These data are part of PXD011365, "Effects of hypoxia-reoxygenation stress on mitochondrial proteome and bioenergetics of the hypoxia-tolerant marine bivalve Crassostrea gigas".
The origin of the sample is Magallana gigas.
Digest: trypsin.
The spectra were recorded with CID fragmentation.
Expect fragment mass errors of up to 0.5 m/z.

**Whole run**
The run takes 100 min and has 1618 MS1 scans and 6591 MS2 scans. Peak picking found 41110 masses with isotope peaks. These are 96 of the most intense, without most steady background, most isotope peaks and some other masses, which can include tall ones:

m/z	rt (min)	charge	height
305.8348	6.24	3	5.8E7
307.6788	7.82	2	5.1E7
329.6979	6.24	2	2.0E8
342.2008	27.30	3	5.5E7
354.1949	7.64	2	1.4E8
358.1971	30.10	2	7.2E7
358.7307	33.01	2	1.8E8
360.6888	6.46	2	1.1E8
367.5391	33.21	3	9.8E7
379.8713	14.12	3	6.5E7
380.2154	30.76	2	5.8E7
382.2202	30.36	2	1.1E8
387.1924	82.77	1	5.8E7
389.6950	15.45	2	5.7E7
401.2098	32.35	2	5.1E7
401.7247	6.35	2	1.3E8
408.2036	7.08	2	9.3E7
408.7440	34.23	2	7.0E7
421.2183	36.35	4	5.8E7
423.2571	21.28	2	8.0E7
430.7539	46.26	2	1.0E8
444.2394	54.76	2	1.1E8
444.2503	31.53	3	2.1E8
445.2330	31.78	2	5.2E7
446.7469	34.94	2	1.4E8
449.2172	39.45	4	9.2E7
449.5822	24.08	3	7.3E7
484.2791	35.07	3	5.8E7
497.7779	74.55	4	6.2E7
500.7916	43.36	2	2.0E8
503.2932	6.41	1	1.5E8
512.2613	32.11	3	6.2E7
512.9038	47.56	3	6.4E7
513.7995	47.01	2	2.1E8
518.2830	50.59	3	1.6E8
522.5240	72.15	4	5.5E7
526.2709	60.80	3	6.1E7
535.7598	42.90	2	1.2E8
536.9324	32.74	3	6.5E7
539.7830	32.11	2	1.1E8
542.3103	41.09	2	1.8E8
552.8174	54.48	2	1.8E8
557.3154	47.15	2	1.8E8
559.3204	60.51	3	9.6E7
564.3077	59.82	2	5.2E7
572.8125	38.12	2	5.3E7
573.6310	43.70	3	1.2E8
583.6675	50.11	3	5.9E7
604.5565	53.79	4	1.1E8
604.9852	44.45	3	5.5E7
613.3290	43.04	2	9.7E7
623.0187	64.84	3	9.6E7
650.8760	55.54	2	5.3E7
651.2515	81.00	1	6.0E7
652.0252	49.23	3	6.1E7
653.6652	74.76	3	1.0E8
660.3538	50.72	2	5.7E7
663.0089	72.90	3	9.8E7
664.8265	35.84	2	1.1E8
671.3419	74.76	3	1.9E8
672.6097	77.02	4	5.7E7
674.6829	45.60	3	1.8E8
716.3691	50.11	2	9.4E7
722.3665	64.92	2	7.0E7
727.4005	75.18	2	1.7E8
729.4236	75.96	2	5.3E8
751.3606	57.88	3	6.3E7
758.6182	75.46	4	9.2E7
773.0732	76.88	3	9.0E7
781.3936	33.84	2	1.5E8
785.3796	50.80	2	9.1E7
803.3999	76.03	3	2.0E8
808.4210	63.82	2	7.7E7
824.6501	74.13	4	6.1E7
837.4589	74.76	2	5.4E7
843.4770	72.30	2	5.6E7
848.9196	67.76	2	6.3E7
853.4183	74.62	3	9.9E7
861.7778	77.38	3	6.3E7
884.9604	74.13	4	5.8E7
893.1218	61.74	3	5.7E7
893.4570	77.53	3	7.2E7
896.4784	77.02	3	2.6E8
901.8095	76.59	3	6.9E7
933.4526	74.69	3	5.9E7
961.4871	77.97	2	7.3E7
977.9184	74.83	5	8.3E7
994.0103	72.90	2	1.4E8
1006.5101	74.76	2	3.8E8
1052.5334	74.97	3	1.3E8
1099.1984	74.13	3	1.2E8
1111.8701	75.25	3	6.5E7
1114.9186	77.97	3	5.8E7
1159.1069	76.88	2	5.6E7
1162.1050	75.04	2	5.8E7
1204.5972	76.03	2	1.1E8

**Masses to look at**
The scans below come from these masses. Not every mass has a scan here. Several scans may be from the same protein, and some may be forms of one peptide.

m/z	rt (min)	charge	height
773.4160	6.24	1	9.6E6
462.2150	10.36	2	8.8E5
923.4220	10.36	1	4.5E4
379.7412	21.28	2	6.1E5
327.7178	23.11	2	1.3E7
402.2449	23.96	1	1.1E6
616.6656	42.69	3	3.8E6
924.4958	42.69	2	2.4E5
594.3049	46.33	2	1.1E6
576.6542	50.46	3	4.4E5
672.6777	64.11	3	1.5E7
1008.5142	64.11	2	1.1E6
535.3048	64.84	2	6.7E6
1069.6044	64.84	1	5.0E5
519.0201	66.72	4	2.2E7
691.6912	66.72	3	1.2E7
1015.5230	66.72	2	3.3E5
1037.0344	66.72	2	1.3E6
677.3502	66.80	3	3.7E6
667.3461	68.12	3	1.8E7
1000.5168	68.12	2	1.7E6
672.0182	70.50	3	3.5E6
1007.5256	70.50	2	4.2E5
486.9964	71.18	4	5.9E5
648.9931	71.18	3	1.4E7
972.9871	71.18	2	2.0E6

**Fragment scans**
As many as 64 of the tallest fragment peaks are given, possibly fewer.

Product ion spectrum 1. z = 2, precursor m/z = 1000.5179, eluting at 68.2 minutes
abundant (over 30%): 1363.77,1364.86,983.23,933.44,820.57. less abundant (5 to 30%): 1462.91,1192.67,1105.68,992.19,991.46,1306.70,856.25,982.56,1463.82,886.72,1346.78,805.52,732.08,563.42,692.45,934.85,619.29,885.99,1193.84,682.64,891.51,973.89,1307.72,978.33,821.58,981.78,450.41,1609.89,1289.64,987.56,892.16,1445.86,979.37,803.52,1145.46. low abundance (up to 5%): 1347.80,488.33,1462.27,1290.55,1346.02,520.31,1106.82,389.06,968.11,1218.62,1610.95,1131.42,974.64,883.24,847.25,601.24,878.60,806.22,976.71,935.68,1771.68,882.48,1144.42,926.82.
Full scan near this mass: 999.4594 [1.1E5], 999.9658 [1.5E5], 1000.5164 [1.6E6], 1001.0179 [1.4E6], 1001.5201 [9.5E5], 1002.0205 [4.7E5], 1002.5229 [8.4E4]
Putative peptide: MSATFVGNSTAIQELFKR - 0.99
Protein: Tubulin beta chain (CGI_10012330, K1R7V7, Magallana gigas)
Fragment ions: 450.41 y3, 520.31 b5-H2O, 563.42 y4, 619.29 b6-H2O, 682.64 y12++, 692.45 y5, 732.08 y13++, 803.52 y6-NH3, 805.52 y14++, 820.57 y6, 821.58 y6 isotope, 856.25 y15++, 882.48 y16-H2O++, 891.51 y16++, 933.44 y7, 934.85 y17++, 978.33 b10-H2O, 987.56 y8-NH3, 991.46 precursor-H2O++, 1105.68 y9, 1106.82 y9 isotope, 1192.67 y10, 1193.84 y10 isotope, 1289.64 y11-NH3, 1290.55 y11-NH3 isotope, 1306.70 y11, 1307.72 y11 isotope, 1346.78 y12-NH3, 1347.80 y12-NH3 isotope, 1363.77 y12, 1364.86 y12 isotope, 1445.86 y13-NH3, 1462.91 y13, 1463.82 y13 isotope, 1609.89 y14, 1610.95 y14 isotope

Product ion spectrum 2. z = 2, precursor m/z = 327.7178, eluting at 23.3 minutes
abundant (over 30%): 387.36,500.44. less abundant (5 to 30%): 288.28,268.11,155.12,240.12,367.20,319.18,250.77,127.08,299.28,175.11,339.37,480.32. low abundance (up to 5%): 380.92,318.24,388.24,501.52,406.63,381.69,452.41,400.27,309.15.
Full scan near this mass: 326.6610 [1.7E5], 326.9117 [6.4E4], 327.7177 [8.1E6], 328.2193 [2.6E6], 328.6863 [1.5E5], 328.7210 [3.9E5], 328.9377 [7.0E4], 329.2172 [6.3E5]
Putative peptide: unassigned

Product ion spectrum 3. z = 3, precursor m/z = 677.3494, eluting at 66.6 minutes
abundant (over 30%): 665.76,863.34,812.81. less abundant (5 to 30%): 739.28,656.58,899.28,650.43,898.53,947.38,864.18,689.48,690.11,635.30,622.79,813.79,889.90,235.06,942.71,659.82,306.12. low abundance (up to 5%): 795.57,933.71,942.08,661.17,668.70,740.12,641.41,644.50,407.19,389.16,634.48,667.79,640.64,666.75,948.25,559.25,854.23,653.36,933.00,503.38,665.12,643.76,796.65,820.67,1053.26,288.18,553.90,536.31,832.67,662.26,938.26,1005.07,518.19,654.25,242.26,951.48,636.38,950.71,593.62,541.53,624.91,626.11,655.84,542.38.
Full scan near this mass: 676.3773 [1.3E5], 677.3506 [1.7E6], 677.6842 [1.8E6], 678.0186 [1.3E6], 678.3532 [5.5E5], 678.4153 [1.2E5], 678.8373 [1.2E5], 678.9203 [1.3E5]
Putative peptide: M[+15.9949]SATFVGNTTAIQELFKR - 0.99
Protein: a variant or close relative of Tubulin beta chain (CGI_10012330, K1R7V7, Magallana gigas)
Fragment ions: 235.06 b2, 306.12 b3, 389.16 b4-H2O, 407.19 b4, 635.30 b6-H2O, 636.38 b6-H2O isotope, 689.48 y12++, 739.28 y13++, 812.81 y14++, 863.34 y15++, 898.53 y16++, 942.08 y17++

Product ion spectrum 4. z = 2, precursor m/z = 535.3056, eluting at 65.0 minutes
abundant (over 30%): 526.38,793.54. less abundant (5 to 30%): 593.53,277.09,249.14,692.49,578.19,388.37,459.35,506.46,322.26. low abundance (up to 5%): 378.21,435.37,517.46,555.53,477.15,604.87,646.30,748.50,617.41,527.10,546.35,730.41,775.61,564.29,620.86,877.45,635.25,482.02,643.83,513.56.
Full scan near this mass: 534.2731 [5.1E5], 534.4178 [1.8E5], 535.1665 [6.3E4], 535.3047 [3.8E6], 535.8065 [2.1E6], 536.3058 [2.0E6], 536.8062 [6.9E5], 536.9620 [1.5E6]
Putative peptide: YLTVSALFR - 0.99
Protein: a variant or close relative of Tubulin beta chain (CGI_10012330, K1R7V7, Magallana gigas)
Fragment ions: 249.14 a2, 277.09 b2, 322.26 y2, 378.21 b3, 388.37 y7-H2O++, 435.37 y3, 459.35 b4-H2O, 477.15 b4, 506.46 y4, 526.38 precursor-H2O++, 593.53 y5, 617.41 b6-H2O, 692.49 y6, 748.50 b7, 793.54 y7

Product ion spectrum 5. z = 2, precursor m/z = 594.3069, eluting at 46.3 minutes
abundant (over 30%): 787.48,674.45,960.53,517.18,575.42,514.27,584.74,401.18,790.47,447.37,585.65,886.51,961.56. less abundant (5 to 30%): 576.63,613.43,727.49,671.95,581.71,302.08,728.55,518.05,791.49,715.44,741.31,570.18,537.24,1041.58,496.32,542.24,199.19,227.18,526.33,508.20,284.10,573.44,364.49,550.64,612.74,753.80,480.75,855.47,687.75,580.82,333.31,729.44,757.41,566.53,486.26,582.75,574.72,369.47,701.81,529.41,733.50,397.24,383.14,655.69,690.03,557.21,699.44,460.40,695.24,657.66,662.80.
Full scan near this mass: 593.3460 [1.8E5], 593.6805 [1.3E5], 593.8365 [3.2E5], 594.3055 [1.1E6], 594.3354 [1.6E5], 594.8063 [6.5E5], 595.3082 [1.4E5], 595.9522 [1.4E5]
Putative peptide: DGEVIVQNWK - 0.99
Protein: Ig-like domain-containing protein (A0A8W8L2B1, Magallana gigas)
Fragment ions: 284.10 b3-H2O, 302.08 b3, 333.31 y2, 383.14 b4-H2O, 401.18 b4, 447.37 y3, 486.26 a5, 496.32 b5-H2O, 508.20 y8++, 514.27 b5, 557.21 y4-H2O, 575.42 y4, 613.43 b6, 674.45 y5, 741.31 b7, 787.48 y6, 855.47 b8, 886.51 y7, 1041.58 b9

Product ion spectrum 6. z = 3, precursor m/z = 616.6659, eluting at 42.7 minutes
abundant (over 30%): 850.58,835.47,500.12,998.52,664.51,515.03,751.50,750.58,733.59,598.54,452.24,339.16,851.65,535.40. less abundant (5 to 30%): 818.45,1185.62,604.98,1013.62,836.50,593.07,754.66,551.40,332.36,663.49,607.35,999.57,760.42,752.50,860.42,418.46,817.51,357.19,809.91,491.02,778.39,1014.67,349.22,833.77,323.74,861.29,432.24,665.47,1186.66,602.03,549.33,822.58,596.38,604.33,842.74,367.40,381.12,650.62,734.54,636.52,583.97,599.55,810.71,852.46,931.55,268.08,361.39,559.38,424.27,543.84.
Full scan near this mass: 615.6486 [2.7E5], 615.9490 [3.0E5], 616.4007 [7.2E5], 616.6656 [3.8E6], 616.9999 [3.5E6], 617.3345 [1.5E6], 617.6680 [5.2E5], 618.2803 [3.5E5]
Putative peptide: [+42.0106]-AARPLISVYGDKGETTK - 0.99
Protein: Large ribosomal subunit protein uL4 C-terminal domain-containing protein (A0A8W8I0U1, Magallana gigas)
Fragment ions: 349.22 y3, 418.46 y8++, 500.12 y9++, 535.40 y5, 549.33 y10++, 551.40 b5, 593.07 y11++, 636.52 a6, 663.49 y6, 664.51 b6, 665.47 b6 isotope, 733.59 b7-H2O, 734.54 b7-H2O isotope, 750.58 b14++, 751.50 b7, 752.50 b7 isotope, 754.66 y14++, 760.42 y7-H2O, 778.39 y7, 818.45 y8-NH3, 835.47 y8, 836.50 y8 isotope, 850.58 b8, 998.52 y9, 999.57 y9 isotope, 1013.62 b9, 1014.67 b9 isotope, 1185.62 b11, 1186.66 b11 isotope

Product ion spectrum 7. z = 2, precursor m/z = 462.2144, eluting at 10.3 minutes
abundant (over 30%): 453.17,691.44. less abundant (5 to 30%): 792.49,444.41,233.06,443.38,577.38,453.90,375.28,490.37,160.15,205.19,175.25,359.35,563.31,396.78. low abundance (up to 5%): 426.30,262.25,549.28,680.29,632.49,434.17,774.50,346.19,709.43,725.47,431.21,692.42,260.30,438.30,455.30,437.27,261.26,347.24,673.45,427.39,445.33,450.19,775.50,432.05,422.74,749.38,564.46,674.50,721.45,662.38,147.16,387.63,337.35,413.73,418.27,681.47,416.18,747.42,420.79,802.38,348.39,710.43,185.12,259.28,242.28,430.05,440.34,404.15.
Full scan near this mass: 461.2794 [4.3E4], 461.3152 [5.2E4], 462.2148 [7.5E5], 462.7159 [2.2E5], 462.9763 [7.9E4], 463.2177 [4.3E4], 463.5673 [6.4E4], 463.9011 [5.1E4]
Putative peptide: MTNSDLSR - 0.99
Protein: Large ribosomal subunit protein uL4 C-terminal domain-containing protein (A0A8W8I0U1, Magallana gigas)
Fragment ions: 175.25 y1, 205.19 a2, 233.06 b2, 262.25 y2, 347.24 b3, 375.28 y3, 396.78 y7++, 434.17 b4, 453.17 precursor-H2O++, 490.37 y4, 549.28 b5, 577.38 y5, 673.45 y6-H2O, 691.44 y6, 692.42 y6 isotope, 749.38 b7, 774.50 y7-H2O, 792.49 y7

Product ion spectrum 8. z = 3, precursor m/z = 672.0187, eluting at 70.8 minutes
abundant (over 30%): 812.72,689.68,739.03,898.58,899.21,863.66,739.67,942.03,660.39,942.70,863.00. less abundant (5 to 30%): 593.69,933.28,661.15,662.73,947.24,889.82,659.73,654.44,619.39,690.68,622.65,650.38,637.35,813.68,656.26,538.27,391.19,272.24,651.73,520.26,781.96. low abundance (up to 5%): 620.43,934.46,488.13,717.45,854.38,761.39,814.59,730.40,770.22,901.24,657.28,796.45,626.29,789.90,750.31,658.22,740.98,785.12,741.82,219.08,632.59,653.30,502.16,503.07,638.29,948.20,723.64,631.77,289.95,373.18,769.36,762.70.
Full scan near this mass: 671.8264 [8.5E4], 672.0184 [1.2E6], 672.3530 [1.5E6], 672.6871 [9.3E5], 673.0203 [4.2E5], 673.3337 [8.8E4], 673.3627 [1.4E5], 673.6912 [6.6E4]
Relative to scan 3, this peptide measures about 15.99 Da lighter. Recurring here: scan 3's y12++, y13++, y14++, y15++, y16++ and y17++. Shifted by that mass: that scan's b2 to 219.08, b4 to 391.19.
Putative peptide: MSATFVGNTTAIQELFKR - 0.99
Protein: a variant or close relative of Tubulin beta chain (CGI_10012330, K1R7V7, Magallana gigas)
Fragment ions: 219.08 b2, 373.18 b4-H2O, 391.19 b4, 520.26 b5-H2O, 538.27 b5, 593.69 y16-H2O+++ or y16-NH3+++, 619.39 b6-H2O, 620.43 b6-H2O isotope, 637.35 b6, 638.29 b6 isotope, 689.68 y12++, 739.03 y13++, 812.72 y14++, 863.00 y15++, 889.82 y16-H2O++ or y16-NH3++, 898.58 y16++, 933.28 y17-H2O++ or y7, 942.03 y17++

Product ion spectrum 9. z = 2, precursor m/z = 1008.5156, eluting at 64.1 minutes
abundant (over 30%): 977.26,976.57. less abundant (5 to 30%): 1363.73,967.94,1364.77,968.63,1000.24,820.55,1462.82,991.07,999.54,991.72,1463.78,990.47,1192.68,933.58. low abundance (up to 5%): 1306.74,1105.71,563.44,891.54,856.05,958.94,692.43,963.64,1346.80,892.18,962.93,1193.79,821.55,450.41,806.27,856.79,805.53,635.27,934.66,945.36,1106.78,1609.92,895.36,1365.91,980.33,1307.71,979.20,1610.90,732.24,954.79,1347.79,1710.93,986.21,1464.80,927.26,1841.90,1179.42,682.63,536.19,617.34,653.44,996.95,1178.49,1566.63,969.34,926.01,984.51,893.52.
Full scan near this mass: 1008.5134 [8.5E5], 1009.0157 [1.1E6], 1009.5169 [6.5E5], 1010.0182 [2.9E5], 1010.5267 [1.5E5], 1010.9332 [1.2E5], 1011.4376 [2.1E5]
Relative to scan 1, the neutral mass is about 16.00 Da heavier. The peaks in common include that scan's y9, y10, y11, y12, y13, y14++, y15++ and y16++.
Putative peptide: M[+15.9949]SATFVGNSTAIQELFKR - 0.99
Protein: Tubulin beta chain (CGI_10012330, K1R7V7, Magallana gigas)
Fragment ions: 450.41 y3, 536.19 b5-H2O, 563.44 y4, 635.27 b6-H2O, 692.43 y5, 805.53 y14++, 806.27 b8-H2O, 820.55 y6, 821.55 y6 isotope, 856.05 y15++, 891.54 y16++, 933.58 y7, 934.66 y7 isotope, 999.54 precursor-H2O++, 1105.71 y9, 1106.78 y9 isotope, 1192.68 y10, 1193.79 y10 isotope, 1306.74 y11, 1346.80 y12-NH3, 1347.79 y12-NH3 isotope, 1363.73 y12, 1364.77 y12 isotope, 1462.82 y13, 1463.78 y13 isotope, 1841.90 b17

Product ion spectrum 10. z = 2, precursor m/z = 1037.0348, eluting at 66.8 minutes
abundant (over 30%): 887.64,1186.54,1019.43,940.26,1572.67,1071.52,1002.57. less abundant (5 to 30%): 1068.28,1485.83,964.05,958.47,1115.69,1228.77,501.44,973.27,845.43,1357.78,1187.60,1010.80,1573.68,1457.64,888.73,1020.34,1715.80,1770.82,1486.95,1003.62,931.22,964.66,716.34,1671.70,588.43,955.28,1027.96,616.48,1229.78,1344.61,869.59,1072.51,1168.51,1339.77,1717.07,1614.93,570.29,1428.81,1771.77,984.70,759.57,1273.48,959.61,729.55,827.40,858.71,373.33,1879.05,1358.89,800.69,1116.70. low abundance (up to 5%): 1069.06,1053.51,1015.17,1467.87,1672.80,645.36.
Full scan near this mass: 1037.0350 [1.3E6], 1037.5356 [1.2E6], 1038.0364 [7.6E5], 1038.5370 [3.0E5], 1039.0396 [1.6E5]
Putative peptide: GHYTEGAELIDSALDVVRK - 0.99
Protein: a variant or close relative of Tubulin beta chain (CGI_10012330, K1R7V7, Magallana gigas)
Fragment ions: 501.44 y4, 570.29 b5-H2O, 588.43 b5, 616.48 y5, 645.36 b6, 716.34 b7, 729.55 y6, 800.69 y7, 827.40 b8-H2O, 845.43 b8, 858.71 y16++, 869.59 y8-H2O, 887.64 y8, 888.73 y8 isotope, 931.22 y17-H2O++, 940.26 y17++, 958.47 b9, 959.61 b9 isotope, 964.05 b18++, 984.70 y9-H2O, 1002.57 y9, 1003.62 y9 isotope, 1027.96 precursor-H2O++, 1053.51 b10-H2O, 1071.52 b10, 1072.51 b10 isotope, 1115.69 y10, 1116.70 y10 isotope, 1168.51 b11-H2O, 1186.54 b11, 1187.60 b11 isotope, 1228.77 y11, 1229.78 y11 isotope, 1273.48 b12, 1339.77 y12-H2O, 1344.61 b13, 1357.78 y12, 1358.89 y12 isotope, 1428.81 y13, 1457.64 b14, 1467.87 y14-H2O, 1485.83 y14, 1486.95 y14 isotope, 1572.67 b15, 1573.68 b15 isotope, 1614.93 y15, 1671.70 b16, 1672.80 b16 isotope, 1715.80 y16, 1770.82 b17, 1771.77 b17 isotope, 1879.05 y17

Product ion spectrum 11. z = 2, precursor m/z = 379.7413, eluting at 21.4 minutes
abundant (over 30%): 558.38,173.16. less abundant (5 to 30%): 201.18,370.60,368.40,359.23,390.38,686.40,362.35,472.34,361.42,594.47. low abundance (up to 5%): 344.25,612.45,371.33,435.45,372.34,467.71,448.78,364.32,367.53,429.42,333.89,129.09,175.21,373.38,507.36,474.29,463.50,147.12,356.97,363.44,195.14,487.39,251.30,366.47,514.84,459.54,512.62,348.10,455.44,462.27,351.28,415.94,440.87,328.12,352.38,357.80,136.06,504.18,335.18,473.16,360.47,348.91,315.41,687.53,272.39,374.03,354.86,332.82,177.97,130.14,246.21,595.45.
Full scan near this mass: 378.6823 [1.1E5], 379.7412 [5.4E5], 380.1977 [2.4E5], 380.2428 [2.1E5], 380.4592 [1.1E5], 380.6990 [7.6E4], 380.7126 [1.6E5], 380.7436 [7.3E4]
Putative peptide: unassigned

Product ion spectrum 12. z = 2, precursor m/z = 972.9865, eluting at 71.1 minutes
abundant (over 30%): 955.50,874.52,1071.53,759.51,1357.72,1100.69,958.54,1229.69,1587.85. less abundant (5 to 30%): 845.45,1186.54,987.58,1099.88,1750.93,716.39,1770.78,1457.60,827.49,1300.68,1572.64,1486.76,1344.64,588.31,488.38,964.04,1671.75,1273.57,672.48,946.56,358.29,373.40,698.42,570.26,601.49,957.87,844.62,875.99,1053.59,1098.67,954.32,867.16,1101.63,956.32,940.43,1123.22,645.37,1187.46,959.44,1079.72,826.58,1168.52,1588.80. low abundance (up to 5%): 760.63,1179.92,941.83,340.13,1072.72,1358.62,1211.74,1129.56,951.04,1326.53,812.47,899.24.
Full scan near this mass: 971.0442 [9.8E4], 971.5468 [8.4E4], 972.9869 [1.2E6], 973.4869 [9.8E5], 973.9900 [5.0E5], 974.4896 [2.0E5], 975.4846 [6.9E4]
Compared with scan 10, the neutral mass is about 128.10 Da lighter. Shared peaks include scan 10's b10, b11, b12, b13, b14, b15, b16 and b17. Shifted by that mass: that scan's y4 to 373.40 (y3 here), y5 to 488.38 (y4 here), y6 to 601.49 (y5 here), y7 to 672.48 (y6 here), y8 to 759.51 (y7 here).
Putative peptide: GHYTEGAELIDSALDVVR - 0.99
Protein: a variant or close relative of Tubulin beta chain (CGI_10012330, K1R7V7, Magallana gigas)
Fragment ions: 340.13 b3-H2O, 358.29 b3, 373.40 y3, 488.38 y4, 570.26 b5-H2O, 588.31 b5, 601.49 y5, 645.37 b6, 672.48 y6, 698.42 b7-H2O, 716.39 b7, 759.51 y7, 760.63 y7 isotope, 827.49 b8-H2O or b16-H2O++, 845.45 b8, 867.16 y16-H2O++, 874.52 y8, 875.99 y16++, 940.43 b9-H2O, 958.54 b9, 959.44 b9 isotope, 964.04 precursor-H2O++, 987.58 y9, 1053.59 b10-H2O, 1071.53 b10, 1072.72 b10 isotope, 1100.69 y10, 1101.63 y10 isotope, 1168.52 b11-H2O, 1186.54 b11, 1187.46 b11 isotope, 1211.74 y11-H2O, 1229.69 y11, 1273.57 b12, 1300.68 y12, 1326.53 b13-H2O, 1344.64 b13, 1357.72 y13, 1358.62 y13 isotope, 1457.60 b14, 1486.76 y14, 1572.64 b15, 1587.85 y15, 1588.80 y15 isotope, 1671.75 b16, 1750.93 y16, 1770.78 b17

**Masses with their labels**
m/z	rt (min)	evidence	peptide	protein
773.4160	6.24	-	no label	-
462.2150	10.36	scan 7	MTNSDLSR	Large ribosomal subunit protein uL4 C-terminal domain-containing protein (A0A8W8I0U1)
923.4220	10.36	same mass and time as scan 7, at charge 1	MTNSDLSR	Large ribosomal subunit protein uL4 C-terminal domain-containing protein (A0A8W8I0U1)
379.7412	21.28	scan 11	no label	-
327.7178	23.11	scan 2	no label	-
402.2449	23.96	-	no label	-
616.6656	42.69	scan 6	[+42.0106]-AARPLISVYGDKGETTK	Large ribosomal subunit protein uL4 C-terminal domain-containing protein (A0A8W8I0U1)
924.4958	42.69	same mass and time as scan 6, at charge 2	[+42.0106]-AARPLISVYGDKGETTK	Large ribosomal subunit protein uL4 C-terminal domain-containing protein (A0A8W8I0U1)
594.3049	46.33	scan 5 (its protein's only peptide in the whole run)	DGEVIVQNWK	Ig-like domain-containing protein (A0A8W8L2B1) (rests on one peptide)
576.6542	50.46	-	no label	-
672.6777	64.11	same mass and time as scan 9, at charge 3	M[+15.9949]SATFVGNSTAIQELFKR	Tubulin beta chain (K1R7V7)
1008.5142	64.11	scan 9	M[+15.9949]SATFVGNSTAIQELFKR	Tubulin beta chain (K1R7V7)
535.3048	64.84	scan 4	YLTVSALFR	a variant or close relative of Tubulin beta chain (K1R7V7)
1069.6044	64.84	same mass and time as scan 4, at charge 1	YLTVSALFR	a variant or close relative of Tubulin beta chain (K1R7V7)
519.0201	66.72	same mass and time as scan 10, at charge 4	GHYTEGAELIDSALDVVRK	a variant or close relative of Tubulin beta chain (K1R7V7)
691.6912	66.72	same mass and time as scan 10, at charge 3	GHYTEGAELIDSALDVVRK	a variant or close relative of Tubulin beta chain (K1R7V7)
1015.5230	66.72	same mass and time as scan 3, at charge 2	M[+15.9949]SATFVGNTTAIQELFKR	a variant or close relative of Tubulin beta chain (K1R7V7)
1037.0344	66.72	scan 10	GHYTEGAELIDSALDVVRK	a variant or close relative of Tubulin beta chain (K1R7V7)
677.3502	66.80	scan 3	M[+15.9949]SATFVGNTTAIQELFKR	a variant or close relative of Tubulin beta chain (K1R7V7)
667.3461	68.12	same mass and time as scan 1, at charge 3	MSATFVGNSTAIQELFKR	Tubulin beta chain (K1R7V7)
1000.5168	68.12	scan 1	MSATFVGNSTAIQELFKR	Tubulin beta chain (K1R7V7)
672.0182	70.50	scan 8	MSATFVGNTTAIQELFKR	a variant or close relative of Tubulin beta chain (K1R7V7)
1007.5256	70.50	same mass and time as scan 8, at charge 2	MSATFVGNTTAIQELFKR	a variant or close relative of Tubulin beta chain (K1R7V7)
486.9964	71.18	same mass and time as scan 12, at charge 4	GHYTEGAELIDSALDVVR	a variant or close relative of Tubulin beta chain (K1R7V7)
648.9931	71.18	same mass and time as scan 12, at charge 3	GHYTEGAELIDSALDVVR	a variant or close relative of Tubulin beta chain (K1R7V7)
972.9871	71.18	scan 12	GHYTEGAELIDSALDVVR	a variant or close relative of Tubulin beta chain (K1R7V7)

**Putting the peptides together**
- Scans 1, 3, 4, 8, 9, 10 and 12: 5 peptides of Tubulin beta chain (CGI_10012330, K1R7V7, Magallana gigas) or of its close relatives.
- Scans 6 and 7: 2 peptides of Large ribosomal subunit protein uL4 C-terminal domain-containing protein (A0A8W8I0U1, Magallana gigas). These scans cover residues 2-18 and 283-290 of its 383 residues.